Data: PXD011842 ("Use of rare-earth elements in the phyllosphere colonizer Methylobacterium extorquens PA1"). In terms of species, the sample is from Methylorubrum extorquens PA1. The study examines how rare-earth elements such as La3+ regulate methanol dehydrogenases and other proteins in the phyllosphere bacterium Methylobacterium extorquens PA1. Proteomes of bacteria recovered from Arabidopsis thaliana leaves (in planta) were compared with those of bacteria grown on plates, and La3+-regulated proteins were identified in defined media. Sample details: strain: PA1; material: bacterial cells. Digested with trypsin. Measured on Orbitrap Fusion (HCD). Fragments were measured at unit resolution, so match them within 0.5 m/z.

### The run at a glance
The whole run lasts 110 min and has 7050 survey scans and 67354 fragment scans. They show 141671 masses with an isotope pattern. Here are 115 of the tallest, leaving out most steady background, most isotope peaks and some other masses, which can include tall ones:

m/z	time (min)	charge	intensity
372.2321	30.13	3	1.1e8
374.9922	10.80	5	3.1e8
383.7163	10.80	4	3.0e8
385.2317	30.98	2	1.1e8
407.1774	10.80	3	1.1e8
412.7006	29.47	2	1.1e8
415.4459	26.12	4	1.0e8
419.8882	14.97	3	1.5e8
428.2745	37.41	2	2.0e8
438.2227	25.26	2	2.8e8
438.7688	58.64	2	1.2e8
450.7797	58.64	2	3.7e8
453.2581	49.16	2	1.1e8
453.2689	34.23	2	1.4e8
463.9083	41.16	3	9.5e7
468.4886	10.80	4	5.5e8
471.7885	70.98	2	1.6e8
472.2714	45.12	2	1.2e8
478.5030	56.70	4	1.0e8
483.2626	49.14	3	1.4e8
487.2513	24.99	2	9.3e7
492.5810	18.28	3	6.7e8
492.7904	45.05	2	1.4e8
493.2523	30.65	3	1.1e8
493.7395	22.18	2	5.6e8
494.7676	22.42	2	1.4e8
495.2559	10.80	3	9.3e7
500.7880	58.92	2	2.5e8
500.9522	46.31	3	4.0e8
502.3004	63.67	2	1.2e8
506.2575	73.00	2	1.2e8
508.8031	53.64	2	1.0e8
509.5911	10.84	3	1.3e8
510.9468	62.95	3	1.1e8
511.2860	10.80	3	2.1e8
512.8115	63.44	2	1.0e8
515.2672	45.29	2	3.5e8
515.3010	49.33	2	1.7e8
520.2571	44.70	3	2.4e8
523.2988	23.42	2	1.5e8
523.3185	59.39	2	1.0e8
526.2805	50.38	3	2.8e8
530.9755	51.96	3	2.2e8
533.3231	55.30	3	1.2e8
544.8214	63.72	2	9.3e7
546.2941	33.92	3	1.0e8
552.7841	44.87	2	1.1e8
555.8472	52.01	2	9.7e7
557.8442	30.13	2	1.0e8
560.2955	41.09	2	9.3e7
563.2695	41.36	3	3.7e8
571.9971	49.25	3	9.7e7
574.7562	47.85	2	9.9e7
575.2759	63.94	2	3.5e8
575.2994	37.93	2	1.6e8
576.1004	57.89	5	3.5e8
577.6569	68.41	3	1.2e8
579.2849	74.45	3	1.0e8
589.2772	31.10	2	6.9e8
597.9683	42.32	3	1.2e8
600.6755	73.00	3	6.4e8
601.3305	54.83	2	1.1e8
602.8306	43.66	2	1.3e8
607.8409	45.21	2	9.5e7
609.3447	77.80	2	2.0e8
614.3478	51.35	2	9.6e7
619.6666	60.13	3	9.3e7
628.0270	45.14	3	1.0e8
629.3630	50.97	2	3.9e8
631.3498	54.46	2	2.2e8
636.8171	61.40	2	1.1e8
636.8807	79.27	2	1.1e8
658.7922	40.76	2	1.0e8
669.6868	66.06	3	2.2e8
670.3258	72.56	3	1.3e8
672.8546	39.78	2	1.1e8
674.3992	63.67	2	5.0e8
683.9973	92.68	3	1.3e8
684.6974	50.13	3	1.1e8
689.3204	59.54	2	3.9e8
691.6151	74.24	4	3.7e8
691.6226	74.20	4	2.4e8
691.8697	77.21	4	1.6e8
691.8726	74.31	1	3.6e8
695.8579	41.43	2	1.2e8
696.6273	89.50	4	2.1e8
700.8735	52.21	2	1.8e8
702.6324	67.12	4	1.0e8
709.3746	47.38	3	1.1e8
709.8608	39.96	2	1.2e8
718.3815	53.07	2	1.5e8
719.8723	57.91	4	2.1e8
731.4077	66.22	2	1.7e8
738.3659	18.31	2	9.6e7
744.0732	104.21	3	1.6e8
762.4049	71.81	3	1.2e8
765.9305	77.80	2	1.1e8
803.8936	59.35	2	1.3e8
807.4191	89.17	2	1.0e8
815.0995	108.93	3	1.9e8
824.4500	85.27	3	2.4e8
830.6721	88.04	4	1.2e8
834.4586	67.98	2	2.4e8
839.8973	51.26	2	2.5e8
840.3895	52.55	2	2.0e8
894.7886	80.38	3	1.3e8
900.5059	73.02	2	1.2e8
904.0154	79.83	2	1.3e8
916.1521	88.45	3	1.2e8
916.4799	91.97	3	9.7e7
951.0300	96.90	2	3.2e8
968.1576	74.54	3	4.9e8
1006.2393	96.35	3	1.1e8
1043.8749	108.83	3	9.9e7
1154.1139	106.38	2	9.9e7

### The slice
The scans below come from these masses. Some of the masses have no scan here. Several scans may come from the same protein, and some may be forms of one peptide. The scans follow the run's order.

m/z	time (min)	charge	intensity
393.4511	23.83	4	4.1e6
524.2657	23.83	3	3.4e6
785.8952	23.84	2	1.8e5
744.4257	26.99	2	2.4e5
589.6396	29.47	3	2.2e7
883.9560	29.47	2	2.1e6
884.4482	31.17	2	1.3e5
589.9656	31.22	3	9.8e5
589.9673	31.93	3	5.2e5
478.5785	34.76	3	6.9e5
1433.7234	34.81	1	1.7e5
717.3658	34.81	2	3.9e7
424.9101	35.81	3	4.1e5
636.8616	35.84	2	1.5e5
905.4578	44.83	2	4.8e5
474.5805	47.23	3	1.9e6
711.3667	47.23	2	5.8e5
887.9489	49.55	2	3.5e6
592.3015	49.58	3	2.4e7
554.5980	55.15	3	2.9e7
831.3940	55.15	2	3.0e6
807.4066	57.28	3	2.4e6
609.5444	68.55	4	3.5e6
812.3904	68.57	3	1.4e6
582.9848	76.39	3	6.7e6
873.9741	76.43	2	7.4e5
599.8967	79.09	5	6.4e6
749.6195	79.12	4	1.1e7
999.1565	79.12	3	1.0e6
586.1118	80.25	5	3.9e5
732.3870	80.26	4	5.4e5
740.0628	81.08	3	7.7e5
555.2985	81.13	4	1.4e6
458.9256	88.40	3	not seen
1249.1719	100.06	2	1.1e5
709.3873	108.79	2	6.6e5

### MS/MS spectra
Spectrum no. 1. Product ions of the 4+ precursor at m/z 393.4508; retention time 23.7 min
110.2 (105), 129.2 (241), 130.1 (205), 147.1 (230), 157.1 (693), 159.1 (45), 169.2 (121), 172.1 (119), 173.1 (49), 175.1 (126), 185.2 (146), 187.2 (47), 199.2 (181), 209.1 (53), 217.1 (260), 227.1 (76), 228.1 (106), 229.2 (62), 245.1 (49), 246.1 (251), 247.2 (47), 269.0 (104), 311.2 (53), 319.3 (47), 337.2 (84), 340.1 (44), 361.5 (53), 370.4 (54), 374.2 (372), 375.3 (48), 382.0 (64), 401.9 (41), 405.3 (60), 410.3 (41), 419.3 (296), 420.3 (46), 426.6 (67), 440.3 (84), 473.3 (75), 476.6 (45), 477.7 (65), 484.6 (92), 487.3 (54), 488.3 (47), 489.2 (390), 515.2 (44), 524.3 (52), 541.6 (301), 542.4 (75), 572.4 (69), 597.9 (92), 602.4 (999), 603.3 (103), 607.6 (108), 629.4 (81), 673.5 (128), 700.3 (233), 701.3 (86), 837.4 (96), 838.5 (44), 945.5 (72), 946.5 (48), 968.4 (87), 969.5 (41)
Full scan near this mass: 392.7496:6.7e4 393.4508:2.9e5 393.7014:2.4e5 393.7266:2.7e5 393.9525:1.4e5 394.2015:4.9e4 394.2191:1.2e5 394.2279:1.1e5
Peak labels: 147.1 is y1 +K, 246.1 is y2 +V, 945.5 is y8, 607.6 is y10(2+) +MH, 245.1 is b2 +ML, 489.2 is b4 +LM, 129.2 is y1-H2O, 629.4 is y5-NH3, 227.1 is b2-H2O, 217.1 is a2, 228.1 is y2-H2O or b2-NH3, 541.6 is b9(2+) or y9(2+), 110.2 is immonium H, 946.5 is y8 M+1
Sequences that fit: {"MLLMHANNREDVK": 0.99}

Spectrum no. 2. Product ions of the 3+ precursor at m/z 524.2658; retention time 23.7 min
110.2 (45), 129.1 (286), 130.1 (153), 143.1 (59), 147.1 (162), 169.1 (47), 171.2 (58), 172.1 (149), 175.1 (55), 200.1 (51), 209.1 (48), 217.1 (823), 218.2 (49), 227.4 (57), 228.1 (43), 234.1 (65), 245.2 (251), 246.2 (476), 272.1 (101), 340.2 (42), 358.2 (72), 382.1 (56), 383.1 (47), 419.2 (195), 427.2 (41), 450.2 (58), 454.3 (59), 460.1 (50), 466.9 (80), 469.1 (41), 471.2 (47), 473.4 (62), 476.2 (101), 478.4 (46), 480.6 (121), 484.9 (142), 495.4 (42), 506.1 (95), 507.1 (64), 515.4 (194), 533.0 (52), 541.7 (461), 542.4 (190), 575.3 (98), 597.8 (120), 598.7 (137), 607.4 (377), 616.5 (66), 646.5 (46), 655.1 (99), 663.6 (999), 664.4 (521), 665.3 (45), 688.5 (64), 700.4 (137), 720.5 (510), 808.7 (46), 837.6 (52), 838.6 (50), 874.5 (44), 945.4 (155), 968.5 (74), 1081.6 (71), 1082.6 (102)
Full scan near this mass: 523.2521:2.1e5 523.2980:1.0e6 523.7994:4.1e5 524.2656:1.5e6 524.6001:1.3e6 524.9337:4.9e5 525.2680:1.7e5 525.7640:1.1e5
Same neutral mass as scan 1, at another charge and at about the same time. Shared peaks include that scan's b2, y1, y2, y8 and y10(2+).
Peak labels: 147.1 is y1 +K, 246.2 is y2 +V, 646.5 is y5 +RED, 874.5 is y7 +NN, 945.4 is y8 +A, 473.4 is y8(2+), 1082.6 is y9 +H, 607.4 is y10(2+) +M, 720.5 is y12(2+) +LL, 480.6 is y12(3+), 245.2 is b2 +ML, 358.2 is b3 +L, 1081.6 is b9, 129.1 is y1-H2O, 471.2 is b4-H2O, 217.1 is a2, 541.7 is y9(2+) or b9(2+), 598.7 is y10-NH3(2+) or y10-H2O(2+), 663.6 is b11(2+) or y11(2+)
Sequences that fit: {"MLLMHANNREDVK": 0.99}

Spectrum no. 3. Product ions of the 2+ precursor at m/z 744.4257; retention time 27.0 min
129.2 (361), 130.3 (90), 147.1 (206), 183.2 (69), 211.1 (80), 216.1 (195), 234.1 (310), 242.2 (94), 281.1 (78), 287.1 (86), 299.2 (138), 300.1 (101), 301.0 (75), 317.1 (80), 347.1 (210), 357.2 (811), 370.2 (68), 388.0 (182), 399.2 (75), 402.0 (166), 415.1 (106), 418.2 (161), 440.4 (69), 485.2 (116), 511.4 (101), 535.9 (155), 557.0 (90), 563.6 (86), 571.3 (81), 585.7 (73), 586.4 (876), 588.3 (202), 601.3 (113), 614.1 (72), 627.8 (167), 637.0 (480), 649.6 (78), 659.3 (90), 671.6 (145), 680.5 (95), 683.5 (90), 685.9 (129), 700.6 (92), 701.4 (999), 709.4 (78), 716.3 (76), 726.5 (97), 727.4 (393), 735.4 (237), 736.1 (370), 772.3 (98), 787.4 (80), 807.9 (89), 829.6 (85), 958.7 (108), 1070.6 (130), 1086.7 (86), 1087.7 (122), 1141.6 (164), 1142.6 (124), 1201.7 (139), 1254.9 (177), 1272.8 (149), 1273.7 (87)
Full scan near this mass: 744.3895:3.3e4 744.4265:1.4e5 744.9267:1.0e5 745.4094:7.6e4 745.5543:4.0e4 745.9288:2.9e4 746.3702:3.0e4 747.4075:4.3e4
Peak labels: 147.1 is y1 +K, 234.1 is y2 +S, 347.1 is y3 +L, 418.2 is y4 +A, 588.3 is y6 +GI, 701.4 is y7 +L, 829.6 is y8 +K, 958.7 is y9 +E, 1086.7 is y10 +Q, 1201.7 is y11 +D, 601.3 is y11(2+), 1272.8 is y12 +A, 637.0 is y12(2+), 216.1 is b2 +SK, 287.1 is b3 +A, 402.0 is b4 +D, 659.3 is b6 +QE, 787.4 is b7 +K, 1070.6 is b10 +LGI, 1141.6 is b11 +A, 671.6 is b13(2+) +LS, 129.2 is y1-H2O, 683.5 is y7-H2O, 571.3 is y6-NH3 or b11(2+), 627.8 is b12(2+) or y12-H2O(2+), 735.4 is precursor-H2O(2+), 1142.6 is b11 M+1, 1273.7 is y12 M+1
Sequences that fit: {"SKADQEKLGIALSK": 0.99}

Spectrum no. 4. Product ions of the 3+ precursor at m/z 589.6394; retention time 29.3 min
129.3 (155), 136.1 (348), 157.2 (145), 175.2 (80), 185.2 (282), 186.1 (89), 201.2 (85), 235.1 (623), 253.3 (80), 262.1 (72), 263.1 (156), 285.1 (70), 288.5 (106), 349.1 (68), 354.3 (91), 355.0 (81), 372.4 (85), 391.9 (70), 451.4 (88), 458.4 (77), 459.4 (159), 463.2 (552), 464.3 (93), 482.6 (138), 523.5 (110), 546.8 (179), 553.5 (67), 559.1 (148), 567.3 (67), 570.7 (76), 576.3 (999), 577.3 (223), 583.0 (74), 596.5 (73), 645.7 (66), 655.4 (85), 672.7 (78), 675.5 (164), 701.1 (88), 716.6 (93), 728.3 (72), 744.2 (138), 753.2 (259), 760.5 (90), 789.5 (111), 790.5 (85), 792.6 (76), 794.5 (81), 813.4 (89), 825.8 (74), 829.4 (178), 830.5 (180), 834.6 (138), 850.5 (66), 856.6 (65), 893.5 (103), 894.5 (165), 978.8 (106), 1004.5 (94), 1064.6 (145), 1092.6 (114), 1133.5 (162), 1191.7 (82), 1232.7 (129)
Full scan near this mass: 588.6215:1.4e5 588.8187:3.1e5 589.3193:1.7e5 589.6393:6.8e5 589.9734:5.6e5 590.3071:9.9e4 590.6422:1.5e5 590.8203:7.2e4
Peak labels: 175.2 is y1 +R, 262.1 is y2 +S, 349.1 is y3 +S, 463.2 is y4 +N, 576.3 is y5 +I, 675.5 is y6 +V, 789.5 is y7 +N, 459.4 is y9(2+) +GA, 1004.5 is y10 +S, 1133.5 is y11 +E, 567.3 is y11(2+), 1232.7 is y12 +V, 834.6 is y16(2+), 263.1 is b2 +VY, 850.5 is b8, 1092.6 is b11 +GAN, 546.8 is b11(2+), 1191.7 is b12 +V, 596.5 is b12(2+), 157.2 is y1-H2O, 235.1 is a2, 753.2 is y15(2+) or b15(2+), 136.1 is immonium Y, 464.3 is y4 M+1, 577.3 is y5 M+1
Sequences that fit: {"VYSGKVESGANVINSSR": 0.99}

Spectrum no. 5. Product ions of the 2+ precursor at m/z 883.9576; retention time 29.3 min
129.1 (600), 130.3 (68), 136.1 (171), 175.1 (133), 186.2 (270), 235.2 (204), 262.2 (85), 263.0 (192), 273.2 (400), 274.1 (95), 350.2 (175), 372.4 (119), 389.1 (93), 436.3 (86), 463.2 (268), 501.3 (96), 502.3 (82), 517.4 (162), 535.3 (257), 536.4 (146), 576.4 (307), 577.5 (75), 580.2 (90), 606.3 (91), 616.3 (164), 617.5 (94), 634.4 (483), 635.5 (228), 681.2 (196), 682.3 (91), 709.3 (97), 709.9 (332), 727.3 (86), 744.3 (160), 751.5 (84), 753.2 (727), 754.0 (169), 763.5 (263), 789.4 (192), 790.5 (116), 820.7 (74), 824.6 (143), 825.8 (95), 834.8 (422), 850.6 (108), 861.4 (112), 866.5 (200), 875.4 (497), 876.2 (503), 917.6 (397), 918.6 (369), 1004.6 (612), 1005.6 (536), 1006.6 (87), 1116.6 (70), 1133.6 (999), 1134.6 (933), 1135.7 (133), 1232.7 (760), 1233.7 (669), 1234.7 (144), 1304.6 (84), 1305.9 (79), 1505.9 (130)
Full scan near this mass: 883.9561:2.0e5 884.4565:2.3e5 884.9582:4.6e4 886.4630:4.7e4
Same neutral mass as scan 4, in a different charge state and at about the same time. Shared peaks include that scan's y2, y4, y5, y7, y10, y11, y12 and y16(2+).
Peak labels: 175.1 is y1 +R, 262.2 is y2 +S, 463.2 is y4 +NS, 576.4 is y5 +I, 789.4 is y7 +NV, 917.6 is y9 +GA, 1004.6 is y10 +S, 1133.6 is y11 +E, 1232.7 is y12 +V, 681.2 is y13(2+) +K, 753.2 is y15(2+) +SG, 834.8 is y16(2+) +Y, 350.2 is b3 +VYS, 535.3 is b5 +GK, 634.4 is b6 +V, 763.5 is b7 +E, 850.6 is b8 +S, 1505.9 is b15, 1116.6 is y11-NH3, 389.1 is b4-H2O, 517.4 is b5-H2O, 235.2 is a2, 606.3 is a6, 875.4 is precursor-H2O(2+), 136.1 is immonium Y, 577.5 is y5 M+1, 635.5 is b6 M+1, 790.5 is y7 M+1, 1233.7 is y12 M+1
Sequences that fit: {"VYSGKVESGANVINSSR": 0.99}

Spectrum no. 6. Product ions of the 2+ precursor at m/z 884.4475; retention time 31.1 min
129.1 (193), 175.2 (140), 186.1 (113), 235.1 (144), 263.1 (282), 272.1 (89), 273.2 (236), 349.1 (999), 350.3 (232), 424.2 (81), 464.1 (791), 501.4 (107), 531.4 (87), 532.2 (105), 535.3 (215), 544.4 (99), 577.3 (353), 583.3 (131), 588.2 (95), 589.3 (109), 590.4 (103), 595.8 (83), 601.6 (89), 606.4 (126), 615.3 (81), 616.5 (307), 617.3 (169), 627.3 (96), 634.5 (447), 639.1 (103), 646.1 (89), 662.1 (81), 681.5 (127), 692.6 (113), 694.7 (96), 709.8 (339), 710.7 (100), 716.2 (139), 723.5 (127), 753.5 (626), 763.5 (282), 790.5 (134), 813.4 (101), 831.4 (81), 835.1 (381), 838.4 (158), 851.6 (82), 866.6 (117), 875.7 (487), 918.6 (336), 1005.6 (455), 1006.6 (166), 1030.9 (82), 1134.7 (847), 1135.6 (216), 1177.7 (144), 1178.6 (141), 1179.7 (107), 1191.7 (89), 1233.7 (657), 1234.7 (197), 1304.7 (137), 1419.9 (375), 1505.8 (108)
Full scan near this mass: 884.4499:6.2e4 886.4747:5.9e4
Against scan 5, the neutral mass is about 0.98 Da heavier. The peaks in common include scan 5's b3, b5, b6, b7, y1, y13(2+), y15(2+) and y16(2+).
Peak labels: 175.2 is y1 +R, 349.1 is y3 +SS, 464.1 is y4 +N(deam), 577.3 is y5 +I, 790.5 is y7 +NV, 918.6 is y9 +GA, 1005.6 is y10 +S, 1134.7 is y11 +E, 1233.7 is y12 +V, 681.5 is y13(2+) +K, 709.8 is y14(2+) +G, 1505.8 is y15 +S, 753.5 is y15(2+), 835.1 is y16(2+) +Y, 263.1 is b2 +VY, 350.3 is b3 +S, 535.3 is b5 +GK, 634.5 is b6 +V, 763.5 is b7 +E, 1191.7 is b12, 1304.7 is b13 +I, 1419.9 is b14 +N(deam), 616.5 is b6-H2O, 235.1 is a2, 606.4 is a6, 875.7 is precursor-H2O(2+), 1006.6 is y10 M+1, 1135.6 is y11 M+1, 1234.7 is y12 M+1
Sequences that fit: {"VYSGKVESGANVIN(deam)SSR": 0.99}

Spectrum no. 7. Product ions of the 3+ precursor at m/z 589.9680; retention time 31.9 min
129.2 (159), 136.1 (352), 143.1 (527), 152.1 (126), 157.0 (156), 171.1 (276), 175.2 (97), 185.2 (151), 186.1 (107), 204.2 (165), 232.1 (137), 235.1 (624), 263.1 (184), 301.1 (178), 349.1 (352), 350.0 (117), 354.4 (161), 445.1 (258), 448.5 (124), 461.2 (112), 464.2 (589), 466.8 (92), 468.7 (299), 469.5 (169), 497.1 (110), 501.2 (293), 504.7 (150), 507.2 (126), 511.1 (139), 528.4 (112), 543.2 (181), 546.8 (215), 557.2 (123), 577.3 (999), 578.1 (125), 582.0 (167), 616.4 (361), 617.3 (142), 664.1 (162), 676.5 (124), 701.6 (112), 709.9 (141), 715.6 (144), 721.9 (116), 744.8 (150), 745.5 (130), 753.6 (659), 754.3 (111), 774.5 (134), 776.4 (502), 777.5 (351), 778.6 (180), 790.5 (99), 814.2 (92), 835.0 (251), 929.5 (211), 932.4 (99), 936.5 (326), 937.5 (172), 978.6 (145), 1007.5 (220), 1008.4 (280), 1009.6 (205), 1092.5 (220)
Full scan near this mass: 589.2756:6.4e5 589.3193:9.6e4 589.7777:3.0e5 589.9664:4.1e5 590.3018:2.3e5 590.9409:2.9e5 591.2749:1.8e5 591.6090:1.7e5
The same neutral mass as scan 6, in a different charge state. Recurring here: that scan's b2, y1, y3, y4, y5, y14(2+), y15(2+) and y16(2+).
Peak labels: 175.2 is y1 +R, 349.1 is y3 +SS, 464.2 is y4 +N(deam), 577.3 is y5 +I, 709.9 is y14(2+), 753.6 is y15(2+) +S, 835.0 is y16(2+) +Y, 263.1 is b2 +VY, 978.6 is b10, 1092.5 is b11 +N, 546.8 is b11(2+), 157.0 is y1-H2O, 616.4 is b6-H2O, 235.1 is a2, 507.2 is a5, 136.1 is immonium Y, 350.0 is y3 M+1, 578.1 is y5 M+1
Sequences that fit: {"VYSGKVESGANVIN(deam)SSR": 0.99}

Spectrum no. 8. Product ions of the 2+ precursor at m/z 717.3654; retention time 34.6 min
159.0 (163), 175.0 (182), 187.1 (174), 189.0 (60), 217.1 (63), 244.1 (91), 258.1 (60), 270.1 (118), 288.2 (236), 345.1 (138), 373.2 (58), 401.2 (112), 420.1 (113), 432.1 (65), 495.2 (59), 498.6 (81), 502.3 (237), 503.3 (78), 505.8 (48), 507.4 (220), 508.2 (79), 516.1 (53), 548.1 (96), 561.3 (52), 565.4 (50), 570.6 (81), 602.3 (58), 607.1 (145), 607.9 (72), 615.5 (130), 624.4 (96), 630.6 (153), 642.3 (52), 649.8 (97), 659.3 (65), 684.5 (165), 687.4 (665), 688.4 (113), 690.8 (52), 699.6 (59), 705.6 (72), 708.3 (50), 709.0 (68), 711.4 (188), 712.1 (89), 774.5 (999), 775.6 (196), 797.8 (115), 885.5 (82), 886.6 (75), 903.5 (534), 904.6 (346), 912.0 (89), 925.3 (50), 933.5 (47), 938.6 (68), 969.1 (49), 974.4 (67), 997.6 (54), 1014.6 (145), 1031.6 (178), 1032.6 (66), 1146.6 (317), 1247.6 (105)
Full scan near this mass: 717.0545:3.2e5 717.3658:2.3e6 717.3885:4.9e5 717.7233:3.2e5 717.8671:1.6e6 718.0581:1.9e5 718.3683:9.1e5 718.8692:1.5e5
Peak labels: 175.0 is y1 +R, 401.2 is y3 +IL, 502.3 is y4 +T, 687.4 is y6 +GQ, 774.5 is y7 +S, 903.5 is y8 +E, 1031.6 is y9 +Q, 1146.6 is y10 +D, 1247.6 is y11 +T, 624.4 is y11(2+), 187.1 is b2 +VS, 885.5 is y8-H2O, 1014.6 is y9-NH3, 507.4 is y9-H2O(2+), 615.5 is y11-H2O(2+), 270.1 is b3-H2O, 642.3 is b6-H2O, 159.0 is a2, 288.2 is y2 or b3, 688.4 is y6 M+1, 775.6 is y7 M+1, 904.6 is y8 M+1, 1032.6 is y9 M+1
Sequences that fit: {"VSTDQESGQTILR": 0.99}

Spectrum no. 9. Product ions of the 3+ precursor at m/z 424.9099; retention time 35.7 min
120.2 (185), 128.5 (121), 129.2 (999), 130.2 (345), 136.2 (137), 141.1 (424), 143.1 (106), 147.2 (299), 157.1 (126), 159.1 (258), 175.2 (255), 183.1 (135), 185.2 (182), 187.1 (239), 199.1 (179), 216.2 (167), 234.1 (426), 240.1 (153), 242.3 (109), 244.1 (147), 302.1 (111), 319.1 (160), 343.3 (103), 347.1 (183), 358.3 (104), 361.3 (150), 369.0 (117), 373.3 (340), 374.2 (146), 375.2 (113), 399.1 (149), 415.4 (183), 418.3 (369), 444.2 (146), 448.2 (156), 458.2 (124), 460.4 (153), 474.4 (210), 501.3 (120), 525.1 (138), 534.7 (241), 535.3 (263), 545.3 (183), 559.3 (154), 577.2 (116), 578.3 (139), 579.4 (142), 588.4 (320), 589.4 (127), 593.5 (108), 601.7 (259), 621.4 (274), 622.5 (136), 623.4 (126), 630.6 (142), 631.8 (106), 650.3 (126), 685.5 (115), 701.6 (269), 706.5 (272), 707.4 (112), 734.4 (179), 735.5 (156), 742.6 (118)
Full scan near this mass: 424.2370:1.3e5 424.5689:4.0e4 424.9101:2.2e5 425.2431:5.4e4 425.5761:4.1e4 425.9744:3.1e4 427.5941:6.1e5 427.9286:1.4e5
Against scan 3, this peptide measures about 215.13 Da lighter. Recurring here: scan 3's y1, y2, y3, y4 and y6. Shifted by that mass: scan 3's b4 to 187.1 (b2 here), b6 to 444.2 (b4 here).
Peak labels: 147.2 is y1 +K, 234.1 is y2 +S, 347.1 is y3 +L, 418.3 is y4 +A, 588.4 is y6 +GI, 415.4 is y8(2+) +KL, 187.1 is b2 +AD, 444.2 is b4 +QE, 343.3 is b6(2+) +KL, 129.2 is y1-H2O, 216.2 is y2-H2O, 159.1 is a2, 589.4 is y6 M+1
Sequences that fit: {"ADQEKLGIALSK": 0.99}

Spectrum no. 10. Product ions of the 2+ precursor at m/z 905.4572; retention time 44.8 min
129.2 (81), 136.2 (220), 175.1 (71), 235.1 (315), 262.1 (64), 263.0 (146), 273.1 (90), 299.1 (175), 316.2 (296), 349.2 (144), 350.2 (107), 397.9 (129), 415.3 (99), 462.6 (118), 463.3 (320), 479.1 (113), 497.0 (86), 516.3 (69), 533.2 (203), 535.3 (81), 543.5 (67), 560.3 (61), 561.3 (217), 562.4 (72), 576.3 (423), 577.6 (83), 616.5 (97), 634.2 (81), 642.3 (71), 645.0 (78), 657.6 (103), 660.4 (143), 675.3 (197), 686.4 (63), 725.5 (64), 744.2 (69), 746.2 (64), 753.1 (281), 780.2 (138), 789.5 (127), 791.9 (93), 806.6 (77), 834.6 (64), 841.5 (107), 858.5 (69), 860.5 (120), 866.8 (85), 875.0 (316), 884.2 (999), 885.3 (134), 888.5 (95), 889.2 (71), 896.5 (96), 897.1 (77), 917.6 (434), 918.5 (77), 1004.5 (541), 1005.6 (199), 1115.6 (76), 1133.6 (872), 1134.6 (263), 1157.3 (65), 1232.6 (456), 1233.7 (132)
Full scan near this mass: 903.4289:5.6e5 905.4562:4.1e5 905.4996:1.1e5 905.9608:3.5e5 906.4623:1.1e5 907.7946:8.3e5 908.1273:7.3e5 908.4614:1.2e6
Against scan 5, this peptide measures about 43.00 Da heavier. Shared peaks include that scan's y1, y2, y4, y5, y9, y10, y11 and y12. Moved by the same mass: scan 5's b7 to 806.6.
Peak labels: 175.1 is y1 +R, 262.1 is y2 +S, 349.2 is y3 +S, 463.3 is y4 +N, 576.3 is y5 +I, 675.3 is y6 +V, 860.5 is y8 +AN, 917.6 is y9 +G, 1004.5 is y10 +S, 1133.6 is y11 +E, 1232.6 is y12 +V, 263.0 is b2 +VY, 350.2 is b3 +S, 806.6 is b7, 1115.6 is y11-H2O, 560.3 is b5-H2O, 561.3 is b5-NH3, 660.4 is b6-NH3, 235.1 is a2, 789.5 is y7 or b7-NH3, 896.5 is precursor-H2O(2+), 136.2 is immonium Y, 562.4 is b5-NH3 M+1, 918.5 is y9 M+1, 1005.6 is y10 M+1, 1134.6 is y11 M+1, 1233.7 is y12 M+1
Sequences that fit: {"VYSGK(carb)VESGANVINSSR": 0.75, "(carb)-VYSGKVESGANVINSSR": 0.15}
Positional isomers that this scan does not fully resolve.

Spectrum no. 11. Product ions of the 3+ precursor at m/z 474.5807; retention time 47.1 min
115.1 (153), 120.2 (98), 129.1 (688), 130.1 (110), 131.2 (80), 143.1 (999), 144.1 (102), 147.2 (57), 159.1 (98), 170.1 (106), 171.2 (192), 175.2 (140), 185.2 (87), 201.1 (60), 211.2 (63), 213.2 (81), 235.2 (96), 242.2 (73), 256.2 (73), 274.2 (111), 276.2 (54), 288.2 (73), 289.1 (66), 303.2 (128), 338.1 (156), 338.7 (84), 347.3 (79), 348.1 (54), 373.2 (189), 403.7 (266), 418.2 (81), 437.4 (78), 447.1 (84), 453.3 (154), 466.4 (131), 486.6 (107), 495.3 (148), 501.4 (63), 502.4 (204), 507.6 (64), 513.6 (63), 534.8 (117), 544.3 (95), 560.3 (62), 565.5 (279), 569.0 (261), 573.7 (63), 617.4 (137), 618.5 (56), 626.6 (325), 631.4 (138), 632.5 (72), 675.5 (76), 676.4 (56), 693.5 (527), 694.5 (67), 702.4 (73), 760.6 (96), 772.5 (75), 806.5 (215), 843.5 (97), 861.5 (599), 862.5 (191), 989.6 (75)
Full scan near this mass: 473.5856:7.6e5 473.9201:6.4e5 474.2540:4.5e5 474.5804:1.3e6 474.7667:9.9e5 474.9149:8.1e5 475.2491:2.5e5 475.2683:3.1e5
Peak labels: 175.2 is y1 +R, 274.2 is y2 +V, 373.2 is y3 +V, 502.4 is y4 +E, 631.4 is y5 +E, 861.5 is y7 +TE, 989.6 is y8 +K, 495.3 is y8(2+), 569.0 is y9(2+) +F, 626.6 is y10(2+) +D, 418.2 is y10(3+), 171.2 is b2 +GL, 256.2 is y2-H2O, 617.4 is y10-H2O(2+), 544.3 is b5-NH3, 143.1 is a2, 120.2 is immonium F, 632.5 is y5 M+1, 862.5 is y7 M+1
Sequences that fit: {"GLDFKTEEEVVR": 0.99}

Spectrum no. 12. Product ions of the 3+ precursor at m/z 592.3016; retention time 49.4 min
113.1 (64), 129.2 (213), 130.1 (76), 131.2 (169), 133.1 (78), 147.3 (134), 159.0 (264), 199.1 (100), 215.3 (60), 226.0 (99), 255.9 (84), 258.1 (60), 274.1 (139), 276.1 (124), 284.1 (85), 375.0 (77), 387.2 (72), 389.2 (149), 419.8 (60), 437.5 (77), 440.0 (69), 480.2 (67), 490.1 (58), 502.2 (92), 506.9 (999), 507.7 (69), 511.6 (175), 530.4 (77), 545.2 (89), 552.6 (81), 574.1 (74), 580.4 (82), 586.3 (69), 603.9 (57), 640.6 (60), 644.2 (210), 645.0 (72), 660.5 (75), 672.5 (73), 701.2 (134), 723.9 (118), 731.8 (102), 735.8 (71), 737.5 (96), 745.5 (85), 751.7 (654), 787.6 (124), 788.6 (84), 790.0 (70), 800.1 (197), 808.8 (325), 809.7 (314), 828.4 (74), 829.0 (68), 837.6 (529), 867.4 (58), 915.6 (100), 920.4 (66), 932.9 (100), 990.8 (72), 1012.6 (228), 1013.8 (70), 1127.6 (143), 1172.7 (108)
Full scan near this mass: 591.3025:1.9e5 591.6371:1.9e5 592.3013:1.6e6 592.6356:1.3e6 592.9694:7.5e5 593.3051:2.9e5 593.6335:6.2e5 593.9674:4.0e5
Peak labels: 276.1 is y2 +EK, 389.2 is y3 +L, 502.2 is y4 +I, 672.5 is y6 +AV, 787.6 is y7 +D, 915.6 is y8 +K, 1012.6 is y9 +P, 506.9 is y9(2+), 1127.6 is y10 +D, 644.2 is y11(2+) +C(cam), 701.2 is y12(2+) +L, 751.7 is y13(2+) +T, 808.8 is y14(2+) +D, 837.6 is y15(2+) +G, 159.0 is b2 +TG, 274.1 is b3 +D, 375.0 is b4 +T, 129.2 is y1-H2O, 258.1 is y2-H2O, 800.1 is y14-H2O(2+), 131.2 is a2, 552.6 is b10(2+) or y15-H2O(3+), 586.3 is precursor-H2O(3+)
Sequences that fit: {"TGDTLC(cam)DPKDAVILEK": 0.99}

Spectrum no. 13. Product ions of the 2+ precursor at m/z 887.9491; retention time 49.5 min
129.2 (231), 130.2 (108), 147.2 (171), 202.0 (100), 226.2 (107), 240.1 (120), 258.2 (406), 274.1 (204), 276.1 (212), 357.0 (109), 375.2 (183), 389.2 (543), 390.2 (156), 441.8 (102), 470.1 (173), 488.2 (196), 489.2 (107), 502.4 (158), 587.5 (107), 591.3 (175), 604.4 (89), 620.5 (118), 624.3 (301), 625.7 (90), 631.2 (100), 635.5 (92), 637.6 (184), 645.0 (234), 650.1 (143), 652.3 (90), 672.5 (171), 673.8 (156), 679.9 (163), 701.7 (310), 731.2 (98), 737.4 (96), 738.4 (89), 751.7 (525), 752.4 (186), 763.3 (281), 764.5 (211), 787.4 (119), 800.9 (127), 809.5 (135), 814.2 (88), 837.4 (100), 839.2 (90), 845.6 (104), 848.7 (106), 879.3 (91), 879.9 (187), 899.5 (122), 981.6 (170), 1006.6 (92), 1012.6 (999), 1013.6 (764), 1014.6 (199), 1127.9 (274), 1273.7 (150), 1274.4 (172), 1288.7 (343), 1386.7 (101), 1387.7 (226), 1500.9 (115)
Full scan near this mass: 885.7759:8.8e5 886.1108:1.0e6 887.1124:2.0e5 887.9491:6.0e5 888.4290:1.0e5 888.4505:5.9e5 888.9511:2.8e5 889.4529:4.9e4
Same neutral mass as scan 12, in a different charge state and at about the same time. Recurring here: scan 12's y3, y4, y6, y7, y9, y10, y13(2+) and y15(2+).
Peak labels: 147.2 is y1 +K, 276.1 is y2 +E, 389.2 is y3 +L, 502.4 is y4 +I, 672.5 is y6 +AV, 787.4 is y7 +D, 1012.6 is y9 +PK, 1127.9 is y10 +D, 751.7 is y13(2+) +TLC(cam), 837.4 is y15(2+) +GD, 274.1 is b3 +TGD, 375.2 is b4 +T, 488.2 is b5 +L, 763.3 is b7 +C(cam)D, 1273.7 is b12, 1386.7 is b13 +I, 129.2 is y1-H2O, 258.2 is y2-H2O, 357.0 is b4-H2O, 470.1 is b5-H2O, 879.3 is precursor-H2O(2+), 390.2 is y3 M+1, 1013.6 is y9 M+1
Sequences that fit: {"TGDTLC(cam)DPKDAVILEK": 0.99}

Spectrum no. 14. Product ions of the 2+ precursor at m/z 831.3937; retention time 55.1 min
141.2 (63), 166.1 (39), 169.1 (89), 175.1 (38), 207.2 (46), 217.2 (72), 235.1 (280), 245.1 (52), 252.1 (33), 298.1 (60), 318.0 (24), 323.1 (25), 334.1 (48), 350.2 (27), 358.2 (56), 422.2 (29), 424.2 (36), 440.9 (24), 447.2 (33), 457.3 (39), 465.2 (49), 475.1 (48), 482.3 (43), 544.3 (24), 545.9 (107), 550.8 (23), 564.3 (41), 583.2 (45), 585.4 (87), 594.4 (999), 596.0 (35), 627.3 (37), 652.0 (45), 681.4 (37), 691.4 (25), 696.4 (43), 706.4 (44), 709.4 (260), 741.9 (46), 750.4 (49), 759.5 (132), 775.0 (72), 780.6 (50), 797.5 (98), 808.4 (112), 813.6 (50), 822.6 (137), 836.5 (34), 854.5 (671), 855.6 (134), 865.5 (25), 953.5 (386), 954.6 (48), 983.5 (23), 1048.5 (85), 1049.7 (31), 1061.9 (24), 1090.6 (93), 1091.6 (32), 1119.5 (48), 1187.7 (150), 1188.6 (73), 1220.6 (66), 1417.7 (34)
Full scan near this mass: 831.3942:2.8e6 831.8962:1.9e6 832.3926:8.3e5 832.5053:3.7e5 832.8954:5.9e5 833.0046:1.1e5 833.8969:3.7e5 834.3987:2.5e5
Peak labels: 175.1 is y1 +R, 482.3 is y3 +FC(cam), 696.4 is y5 +IT, 797.5 is y6 +T, 854.5 is y7 +G, 953.5 is y8 +V, 1090.6 is y9 +H, 545.9 is y9(2+), 1187.7 is y10 +P, 594.4 is y10(2+), 652.0 is y11(2+) +D, 1417.7 is y12 +D, 775.0 is y13(2+) +M, 245.1 is b2 +IM, 475.1 is b4 +DD, 709.4 is b6 +PH, 808.4 is b7 +V, 865.5 is b8 +G, 465.2 is y3-NH3, 836.5 is y7-H2O, 585.4 is y10-H2O(2+), 457.3 is b4-H2O, 691.4 is b6-H2O, 217.2 is a2, 447.2 is a4, 544.3 is a5, 681.4 is a6, 822.6 is precursor-H2O(2+), 855.6 is y7 M+1, 954.6 is y8 M+1, 1091.6 is y9 M+1, 1188.6 is y10 M+1
Sequences that fit: {"IMDDPHVGTITFC(cam)R": 0.99}

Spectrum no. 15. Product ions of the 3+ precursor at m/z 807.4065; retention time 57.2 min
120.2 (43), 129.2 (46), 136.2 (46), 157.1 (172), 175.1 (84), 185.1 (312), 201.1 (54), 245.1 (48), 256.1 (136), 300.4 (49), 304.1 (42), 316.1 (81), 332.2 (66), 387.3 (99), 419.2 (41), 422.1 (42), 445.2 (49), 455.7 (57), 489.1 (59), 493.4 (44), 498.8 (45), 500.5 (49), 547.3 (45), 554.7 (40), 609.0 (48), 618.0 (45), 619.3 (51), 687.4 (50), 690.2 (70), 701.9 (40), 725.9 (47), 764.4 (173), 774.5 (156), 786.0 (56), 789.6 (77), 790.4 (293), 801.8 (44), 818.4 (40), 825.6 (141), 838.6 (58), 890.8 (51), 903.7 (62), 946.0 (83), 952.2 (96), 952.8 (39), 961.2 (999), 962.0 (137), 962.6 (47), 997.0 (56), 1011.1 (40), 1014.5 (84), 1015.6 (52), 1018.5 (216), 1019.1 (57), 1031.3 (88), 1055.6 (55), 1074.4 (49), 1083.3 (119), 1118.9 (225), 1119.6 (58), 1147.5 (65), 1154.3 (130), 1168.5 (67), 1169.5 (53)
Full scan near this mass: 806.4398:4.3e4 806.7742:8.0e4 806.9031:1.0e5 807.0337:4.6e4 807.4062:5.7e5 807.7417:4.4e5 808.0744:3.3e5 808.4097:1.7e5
Against scan 8, the neutral mass is about 986.48 Da heavier. Recurring here: scan 8's y1, y6, y7 and y9.
Peak labels: 175.1 is y1 +R, 316.1 is y5(2+), 687.4 is y6 +G, 774.5 is y7 +S, 1031.3 is y9 +QE, 961.2 is y17(2+), 1018.5 is y18(2+) +D, 1083.3 is y19(2+) +E, 1118.9 is y20(2+) +A, 1154.3 is y21(2+) +A, 185.1 is b2 +LA, 256.1 is b3 +A, 1014.5 is y9-NH3, 952.2 is y17-H2O(2+), 157.1 is a2 or y1-H2O, 120.2 is immonium F, 1015.6 is y9-NH3 M+1
Sequences that fit: {"LAAEDPSFRVSTDQESGQTILR": 0.99}

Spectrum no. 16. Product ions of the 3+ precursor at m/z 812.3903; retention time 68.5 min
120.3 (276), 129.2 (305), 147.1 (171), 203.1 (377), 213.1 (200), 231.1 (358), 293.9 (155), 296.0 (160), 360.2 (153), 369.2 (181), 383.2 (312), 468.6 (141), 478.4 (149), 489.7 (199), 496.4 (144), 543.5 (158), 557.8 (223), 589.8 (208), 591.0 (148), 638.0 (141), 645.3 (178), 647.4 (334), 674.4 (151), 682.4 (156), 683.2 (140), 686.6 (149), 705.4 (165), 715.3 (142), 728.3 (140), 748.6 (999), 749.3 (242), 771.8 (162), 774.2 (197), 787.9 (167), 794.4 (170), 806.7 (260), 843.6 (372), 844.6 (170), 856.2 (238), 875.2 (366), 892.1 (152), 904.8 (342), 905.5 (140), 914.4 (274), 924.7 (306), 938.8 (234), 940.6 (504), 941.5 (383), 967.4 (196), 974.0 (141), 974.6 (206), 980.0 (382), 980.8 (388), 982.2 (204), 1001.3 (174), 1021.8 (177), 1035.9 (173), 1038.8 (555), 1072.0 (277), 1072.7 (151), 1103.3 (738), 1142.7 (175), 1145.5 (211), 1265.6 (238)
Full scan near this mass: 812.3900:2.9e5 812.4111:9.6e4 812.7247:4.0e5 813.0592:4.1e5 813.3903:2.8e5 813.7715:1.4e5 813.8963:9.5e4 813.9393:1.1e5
Peak labels: 147.1 is y1 +K, 478.4 is y4 +LAF, 843.6 is y7 +FSM, 940.6 is y8 +P, 1142.7 is y10 +SD, 728.3 is y13(2+) +PTD, 875.2 is y15(2+) +RH, 924.7 is y16(2+) +V, 974.0 is y17(2+) +V, 1038.8 is y18(2+) +E, 1103.3 is y19(2+) +E, 231.1 is b2 +TE, 360.2 is b3 +E, 980.8 is b8, 589.8 is b10(2+) +PT, 647.4 is b11(2+) +D, 748.6 is b13(2+) +SD, 914.4 is b16(2+) +PFS, 129.2 is y1-H2O, 213.1 is b2-H2O, 203.1 is a2, 787.9 is b14-H2O(2+) or y14-H2O(2+), 806.7 is precursor-H2O(3+), 120.3 is immonium F, 844.6 is y7 M+1, 941.5 is y8 M+1
Sequences that fit: {"TEEEVVRHPTDSDPFSMLAFK": 0.99}

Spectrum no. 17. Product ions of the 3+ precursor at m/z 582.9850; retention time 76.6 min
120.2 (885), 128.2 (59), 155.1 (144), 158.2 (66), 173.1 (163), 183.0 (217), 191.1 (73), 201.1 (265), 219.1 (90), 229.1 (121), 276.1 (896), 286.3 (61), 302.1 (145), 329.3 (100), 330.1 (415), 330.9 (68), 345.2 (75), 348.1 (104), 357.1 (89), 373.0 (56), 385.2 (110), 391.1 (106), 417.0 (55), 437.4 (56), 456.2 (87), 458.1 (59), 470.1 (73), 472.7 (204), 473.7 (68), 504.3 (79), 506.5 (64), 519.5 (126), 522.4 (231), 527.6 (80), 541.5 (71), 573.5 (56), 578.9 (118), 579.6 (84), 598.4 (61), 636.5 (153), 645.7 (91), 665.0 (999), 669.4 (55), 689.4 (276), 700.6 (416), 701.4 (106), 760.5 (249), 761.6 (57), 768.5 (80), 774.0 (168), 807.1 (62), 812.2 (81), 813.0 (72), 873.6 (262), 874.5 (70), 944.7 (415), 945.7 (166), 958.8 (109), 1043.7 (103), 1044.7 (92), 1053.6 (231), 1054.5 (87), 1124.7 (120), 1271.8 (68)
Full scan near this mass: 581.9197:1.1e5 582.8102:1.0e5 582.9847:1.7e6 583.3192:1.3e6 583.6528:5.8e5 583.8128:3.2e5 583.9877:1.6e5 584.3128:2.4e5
Peak labels: 276.1 is y2 +TR, 391.1 is y3 +D, 519.5 is y4 +K, 689.4 is y6 +GL, 345.2 is y6(2+), 760.5 is y7 +A, 873.6 is y8 +L, 437.4 is y8(2+), 944.7 is y9 +A, 472.7 is y9(2+), 1043.7 is y10 +V, 522.4 is y10(2+), 578.9 is y11(2+) +I, 1271.8 is y12 +D, 636.5 is y12(2+), 665.0 is y13(2+) +G, 700.6 is y14(2+) +A, 774.0 is y15(2+) +F, 201.1 is b2 +EA, 348.1 is b3 +F, 158.2 is y1-NH3, 183.0 is b2-H2O, 458.1 is b5-H2O, 173.1 is a2, 330.1 is b3-H2O or b10(3+), 120.2 is immonium F, 761.6 is y7 M+1, 945.7 is y9 M+1
Sequences that fit: {"EAFAGDIVALAGLKDTR": 0.99}

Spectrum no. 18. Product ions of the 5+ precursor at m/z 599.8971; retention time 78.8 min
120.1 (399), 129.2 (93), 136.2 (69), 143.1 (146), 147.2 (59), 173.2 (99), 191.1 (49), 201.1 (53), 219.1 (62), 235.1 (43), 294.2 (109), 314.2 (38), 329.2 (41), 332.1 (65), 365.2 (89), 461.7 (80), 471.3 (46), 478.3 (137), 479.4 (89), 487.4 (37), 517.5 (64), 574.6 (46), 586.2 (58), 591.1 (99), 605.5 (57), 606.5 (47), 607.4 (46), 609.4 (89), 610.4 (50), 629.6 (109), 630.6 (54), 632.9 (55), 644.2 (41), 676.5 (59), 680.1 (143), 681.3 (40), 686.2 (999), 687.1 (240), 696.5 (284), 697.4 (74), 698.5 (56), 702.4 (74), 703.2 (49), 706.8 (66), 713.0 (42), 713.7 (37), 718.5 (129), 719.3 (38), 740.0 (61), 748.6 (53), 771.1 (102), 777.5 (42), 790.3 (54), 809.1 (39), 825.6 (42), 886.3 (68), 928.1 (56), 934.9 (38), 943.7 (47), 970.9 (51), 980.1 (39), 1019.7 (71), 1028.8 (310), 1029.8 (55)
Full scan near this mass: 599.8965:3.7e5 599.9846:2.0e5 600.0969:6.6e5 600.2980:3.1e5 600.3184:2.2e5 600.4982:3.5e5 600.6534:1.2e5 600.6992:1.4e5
Relative to scan 16, this peptide measures about 560.30 Da heavier. Shared peaks include scan 16's y1 and y4. Moved by the same mass, divided by the ion's charge: scan 16's b13(2+) to 1028.8 (b18(2+) here).
Peak labels: 147.2 is y1 +K, 294.2 is y2 +F, 365.2 is y3 +A, 478.3 is y4 +L, 609.4 is y5 +M, 696.5 is y6 +S, 629.6 is y11(2+), 702.4 is b12(2+), 771.1 is b13(2+) +H, 1028.8 is b18(2+), 686.2 is b18(3+), 718.5 is b19(3+) +P, 143.1 is a2, 680.1 is y12(2+) or b18-H2O(3+), 120.1 is immonium F, 697.4 is y6 M+1
Sequences that fit: {"GLDFKTEEEVVRHPTDSDPFSMLAFK": 0.99}

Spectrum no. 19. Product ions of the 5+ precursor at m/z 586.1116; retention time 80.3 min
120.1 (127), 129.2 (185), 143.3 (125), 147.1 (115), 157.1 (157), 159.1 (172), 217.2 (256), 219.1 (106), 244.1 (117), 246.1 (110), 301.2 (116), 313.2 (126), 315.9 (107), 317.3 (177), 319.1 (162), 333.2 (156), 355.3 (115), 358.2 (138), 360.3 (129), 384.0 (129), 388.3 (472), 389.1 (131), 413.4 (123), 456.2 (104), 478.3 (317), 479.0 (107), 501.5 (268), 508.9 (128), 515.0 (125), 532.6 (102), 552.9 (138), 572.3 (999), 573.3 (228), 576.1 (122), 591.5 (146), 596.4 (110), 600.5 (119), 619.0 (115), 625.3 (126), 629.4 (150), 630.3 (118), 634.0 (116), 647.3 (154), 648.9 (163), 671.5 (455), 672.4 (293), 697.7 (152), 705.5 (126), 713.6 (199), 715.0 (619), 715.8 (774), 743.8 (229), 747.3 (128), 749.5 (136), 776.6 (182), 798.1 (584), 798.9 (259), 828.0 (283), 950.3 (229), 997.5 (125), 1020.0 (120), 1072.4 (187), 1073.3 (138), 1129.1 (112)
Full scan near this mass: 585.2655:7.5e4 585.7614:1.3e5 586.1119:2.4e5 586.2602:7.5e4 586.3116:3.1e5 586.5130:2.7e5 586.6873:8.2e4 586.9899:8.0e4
Peak labels: 147.1 is y1 +K, 317.3 is y3 +GL, 388.3 is y4 +A, 501.5 is y5 +L, 572.3 is y6 +A, 671.5 is y7 +V, 479.0 is y10(2+) +GDI, 358.2 is b3 +MLL, 1072.4 is b19(2+), 715.0 is b19(3+), 129.2 is y1-H2O, 217.2 is a2, 120.1 is immonium F, 389.1 is y4 M+1, 573.3 is y6 M+1
Sequences that fit: {"MLLMHANNREDVKEAFAGDIVALAGLK": 0.99}

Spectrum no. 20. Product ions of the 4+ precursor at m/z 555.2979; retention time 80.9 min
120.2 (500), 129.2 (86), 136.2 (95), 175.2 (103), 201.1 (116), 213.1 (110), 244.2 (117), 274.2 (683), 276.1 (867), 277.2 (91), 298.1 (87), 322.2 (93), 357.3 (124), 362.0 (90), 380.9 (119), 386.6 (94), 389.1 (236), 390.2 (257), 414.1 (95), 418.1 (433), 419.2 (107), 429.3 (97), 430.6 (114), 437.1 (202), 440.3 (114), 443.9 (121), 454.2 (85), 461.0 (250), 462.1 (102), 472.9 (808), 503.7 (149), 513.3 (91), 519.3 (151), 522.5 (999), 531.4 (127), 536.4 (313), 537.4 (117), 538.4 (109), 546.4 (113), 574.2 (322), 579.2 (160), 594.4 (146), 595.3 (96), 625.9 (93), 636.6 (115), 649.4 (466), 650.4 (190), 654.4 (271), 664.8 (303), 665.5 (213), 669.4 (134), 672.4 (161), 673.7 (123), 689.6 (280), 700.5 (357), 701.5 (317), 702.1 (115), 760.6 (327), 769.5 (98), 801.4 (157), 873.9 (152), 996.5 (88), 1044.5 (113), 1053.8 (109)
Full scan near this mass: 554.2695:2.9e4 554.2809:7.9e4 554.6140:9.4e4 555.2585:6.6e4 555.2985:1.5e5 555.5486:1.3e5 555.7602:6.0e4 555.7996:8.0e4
Compared with scan 17, the neutral mass is about 471.23 Da heavier. Recurring here: that scan's y4, y6, y7, y9(2+), y10(2+), y11(2+), y12(2+) and y14(2+). Moved by the same mass: that scan's b2 to 672.4 (b6 here).
Peak labels: 175.2 is y1 +R, 276.1 is y2 +T, 519.3 is y4 +KD, 689.6 is y6 +GL, 760.6 is y7 +A, 472.9 is y9(2+) +AL, 522.5 is y10(2+) +V, 579.2 is y11(2+) +I, 386.6 is y11(3+), 636.6 is y12(2+) +D, 443.9 is y13(3+) +G, 700.5 is y14(2+) +A, 672.4 is b6, 673.7 is b13(2+), 654.4 is b6-H2O, 120.2 is immonium F
Sequences that fit: {"EDVKEAFAGDIVALAGLKDTR": 0.99}

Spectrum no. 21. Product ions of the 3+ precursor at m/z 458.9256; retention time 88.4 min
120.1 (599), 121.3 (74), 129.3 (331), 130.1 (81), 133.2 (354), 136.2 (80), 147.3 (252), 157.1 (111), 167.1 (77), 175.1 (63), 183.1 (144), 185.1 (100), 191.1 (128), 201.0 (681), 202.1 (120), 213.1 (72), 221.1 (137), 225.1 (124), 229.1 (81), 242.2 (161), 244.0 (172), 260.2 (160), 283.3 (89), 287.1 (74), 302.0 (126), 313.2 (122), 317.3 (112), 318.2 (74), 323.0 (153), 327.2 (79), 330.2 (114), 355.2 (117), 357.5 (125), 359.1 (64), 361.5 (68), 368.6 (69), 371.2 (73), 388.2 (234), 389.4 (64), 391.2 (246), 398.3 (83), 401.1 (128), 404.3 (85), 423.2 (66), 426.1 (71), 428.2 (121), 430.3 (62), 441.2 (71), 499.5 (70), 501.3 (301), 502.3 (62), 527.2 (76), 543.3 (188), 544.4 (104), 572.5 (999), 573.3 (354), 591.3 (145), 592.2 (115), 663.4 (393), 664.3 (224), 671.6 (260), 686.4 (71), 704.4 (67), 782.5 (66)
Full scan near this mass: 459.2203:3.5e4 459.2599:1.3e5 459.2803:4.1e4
Compared with scan 17, the neutral mass is about 372.18 Da lighter. The peaks in common include scan 17's b2. Moved by the same mass: that scan's y4 to 147.3 (y1 here), y6 to 317.3 (y3 here), y7 to 388.2 (y4 here), y8 to 501.3 (y5 here), y9 to 572.5 (y6 here).
Peak labels: 147.3 is y1 +K, 260.2 is y2 +L, 317.3 is y3 +G, 388.2 is y4 +A, 501.3 is y5 +L, 572.5 is y6 +A, 671.6 is y7 +V, 201.0 is b2 +EA, 591.3 is b6, 704.4 is b7 +I, 129.3 is y1-H2O, 242.2 is y2-H2O, 371.2 is y4-NH3, 183.1 is b2-H2O, 330.2 is b3-H2O, 686.4 is b7-H2O, 120.1 is immonium F, 389.4 is y4 M+1, 502.3 is y5 M+1, 573.3 is y6 M+1
Sequences that fit: {"EAFAGDIVALAGLK": 0.99}

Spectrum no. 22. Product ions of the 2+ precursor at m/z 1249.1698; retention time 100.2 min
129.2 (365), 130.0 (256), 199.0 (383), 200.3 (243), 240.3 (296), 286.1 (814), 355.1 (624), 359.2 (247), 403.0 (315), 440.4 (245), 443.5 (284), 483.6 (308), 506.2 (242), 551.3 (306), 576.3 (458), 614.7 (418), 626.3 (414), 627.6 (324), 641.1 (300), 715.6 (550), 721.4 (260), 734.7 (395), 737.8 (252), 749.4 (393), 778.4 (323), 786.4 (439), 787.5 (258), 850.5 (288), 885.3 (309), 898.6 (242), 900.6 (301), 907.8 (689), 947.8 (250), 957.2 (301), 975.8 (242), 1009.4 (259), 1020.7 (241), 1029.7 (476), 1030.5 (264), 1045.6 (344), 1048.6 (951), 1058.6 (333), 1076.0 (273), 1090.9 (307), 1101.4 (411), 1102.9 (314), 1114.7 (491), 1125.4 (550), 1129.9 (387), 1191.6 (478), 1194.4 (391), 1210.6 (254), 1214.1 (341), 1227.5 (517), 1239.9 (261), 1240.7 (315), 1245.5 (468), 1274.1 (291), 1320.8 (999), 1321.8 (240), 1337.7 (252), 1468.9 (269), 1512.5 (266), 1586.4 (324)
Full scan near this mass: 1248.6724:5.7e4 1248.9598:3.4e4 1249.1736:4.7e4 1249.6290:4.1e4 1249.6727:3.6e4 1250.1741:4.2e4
Peak labels: 898.6 is y8, 1320.8 is y12, 734.7 is y13(2+) +F, 1191.6 is y21(2+), 286.1 is b3 +DAV, 641.1 is b6 +ILE, 900.6 is b8 +KM, 1029.7 is b9 +E, 129.2 is y1-H2O, 1239.9 is precursor-H2O(2+), 1030.5 is b9 M+1, 1321.8 is y12 M+1
Sequences that fit: {"DAVILEKMEFPEPVIEIAVEPK selected as M+1": 0.25, "YTRLDPLSPARHGQALFQSALR": 0.20}
The evidence is split between these peptides.

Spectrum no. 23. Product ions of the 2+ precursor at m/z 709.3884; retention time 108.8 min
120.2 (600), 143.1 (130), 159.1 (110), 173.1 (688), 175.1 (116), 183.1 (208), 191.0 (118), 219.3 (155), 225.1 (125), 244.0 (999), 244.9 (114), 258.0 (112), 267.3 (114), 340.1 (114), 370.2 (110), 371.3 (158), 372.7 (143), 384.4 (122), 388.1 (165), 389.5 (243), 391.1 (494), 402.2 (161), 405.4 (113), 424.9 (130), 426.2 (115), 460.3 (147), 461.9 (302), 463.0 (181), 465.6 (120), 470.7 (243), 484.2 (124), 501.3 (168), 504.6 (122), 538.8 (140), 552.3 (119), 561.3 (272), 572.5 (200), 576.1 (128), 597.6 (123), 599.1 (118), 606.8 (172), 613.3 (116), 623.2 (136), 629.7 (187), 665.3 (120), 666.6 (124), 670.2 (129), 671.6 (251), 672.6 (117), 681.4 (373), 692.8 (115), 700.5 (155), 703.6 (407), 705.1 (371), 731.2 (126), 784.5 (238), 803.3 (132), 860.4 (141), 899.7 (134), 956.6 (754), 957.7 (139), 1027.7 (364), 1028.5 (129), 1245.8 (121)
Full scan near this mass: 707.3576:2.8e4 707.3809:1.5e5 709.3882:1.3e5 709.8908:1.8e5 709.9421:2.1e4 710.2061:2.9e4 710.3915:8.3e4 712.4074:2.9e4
Against scan 21, the neutral mass is about 43.01 Da heavier. Recurring here: scan 21's y4, y5, y6 and y7. Shifted by that mass: that scan's b2 to 244.0.
Peak labels: 388.1 is y4, 501.3 is y5 +L, 572.5 is y6 +A, 671.6 is y7 +V, 784.5 is y8 +I, 899.7 is y9 +D, 956.6 is y10 +G, 1027.7 is y11 +A, 1245.8 is y13 +AF, 173.1 is b1 +(carb)-E, 244.0 is b2 +A, 391.1 is b3 +F, 461.9 is b4 +A, 370.2 is y4-H2O, 371.3 is y4-NH3, 484.2 is y5-NH3, 700.5 is precursor-H2O(2+), 120.2 is immonium F, 672.6 is y7 M+1, 957.7 is y10 M+1, 1028.5 is y11 M+1
Sequences that fit: {"(carb)-EAFAGDIVALAGLK": 0.90}

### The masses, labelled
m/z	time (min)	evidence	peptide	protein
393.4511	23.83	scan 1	MLLMHANNREDVK	fusA
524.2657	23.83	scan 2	MLLMHANNREDVK	fusA
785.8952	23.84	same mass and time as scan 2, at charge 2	MLLMHANNREDVK	fusA
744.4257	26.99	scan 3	SKADQEKLGIALSK	fusA
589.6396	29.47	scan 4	VYSGKVESGANVINSSR	fusA
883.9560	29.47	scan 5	VYSGKVESGANVINSSR	fusA
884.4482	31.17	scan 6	VYSGKVESGANVIN(deam)SSR	fusA
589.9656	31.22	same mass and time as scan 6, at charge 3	VYSGKVESGANVIN(deam)SSR	fusA
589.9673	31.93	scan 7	VYSGKVESGANVIN(deam)SSR	fusA
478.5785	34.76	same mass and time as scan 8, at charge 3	VSTDQESGQTILR	fusA
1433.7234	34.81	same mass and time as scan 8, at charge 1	VSTDQESGQTILR	fusA
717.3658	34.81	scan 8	VSTDQESGQTILR	fusA
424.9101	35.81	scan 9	ADQEKLGIALSK	fusA
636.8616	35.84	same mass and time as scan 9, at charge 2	ADQEKLGIALSK	fusA
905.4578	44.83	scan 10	VYSGK(carb)VESGANVINSSR (site uncertain)	fusA
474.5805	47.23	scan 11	GLDFKTEEEVVR	fusA
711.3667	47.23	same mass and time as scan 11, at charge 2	GLDFKTEEEVVR	fusA
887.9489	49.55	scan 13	TGDTLC(cam)DPKDAVILEK	fusA
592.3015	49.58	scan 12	TGDTLC(cam)DPKDAVILEK	fusA
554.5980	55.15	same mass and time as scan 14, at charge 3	IMDDPHVGTITFC(cam)R	fusA
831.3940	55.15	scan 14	IMDDPHVGTITFC(cam)R	fusA
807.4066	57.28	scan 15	LAAEDPSFRVSTDQESGQTILR	fusA
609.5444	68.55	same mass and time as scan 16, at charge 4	TEEEVVRHPTDSDPFSMLAFK	fusA
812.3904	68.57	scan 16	TEEEVVRHPTDSDPFSMLAFK	fusA
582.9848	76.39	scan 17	EAFAGDIVALAGLKDTR	fusA
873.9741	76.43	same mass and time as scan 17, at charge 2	EAFAGDIVALAGLKDTR	fusA
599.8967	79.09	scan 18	GLDFKTEEEVVRHPTDSDPFSMLAFK	fusA
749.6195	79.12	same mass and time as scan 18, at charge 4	GLDFKTEEEVVRHPTDSDPFSMLAFK	fusA
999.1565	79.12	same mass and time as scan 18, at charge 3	GLDFKTEEEVVRHPTDSDPFSMLAFK	fusA
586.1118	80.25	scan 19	MLLMHANNREDVKEAFAGDIVALAGLK	fusA
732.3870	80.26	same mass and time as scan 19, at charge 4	MLLMHANNREDVKEAFAGDIVALAGLK	fusA
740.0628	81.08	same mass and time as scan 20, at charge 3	EDVKEAFAGDIVALAGLKDTR	fusA
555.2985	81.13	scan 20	EDVKEAFAGDIVALAGLKDTR	fusA
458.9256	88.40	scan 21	EAFAGDIVALAGLK	fusA
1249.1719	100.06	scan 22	DAVILEKMEFPEPVIEIAVEPK selected as M+1 (only a guess)	fusA, if the peptide is right
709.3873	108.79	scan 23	(carb)-EAFAGDIVALAGLK	fusA

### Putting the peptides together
- Scans 1, 2, 3, 4, 5, 6, 7, 8, 9, 10, 11, 12, 13, 14, 15, 16, 17, 18, 19, 20, 21 and 23: 15 peptides of Elongation factor G (fusA, A9W4P8, Methylorubrum extorquens). These scans cover residues 290-346, 355-400 and 416-451 of its 691 residues. Scan 22 may belong here too.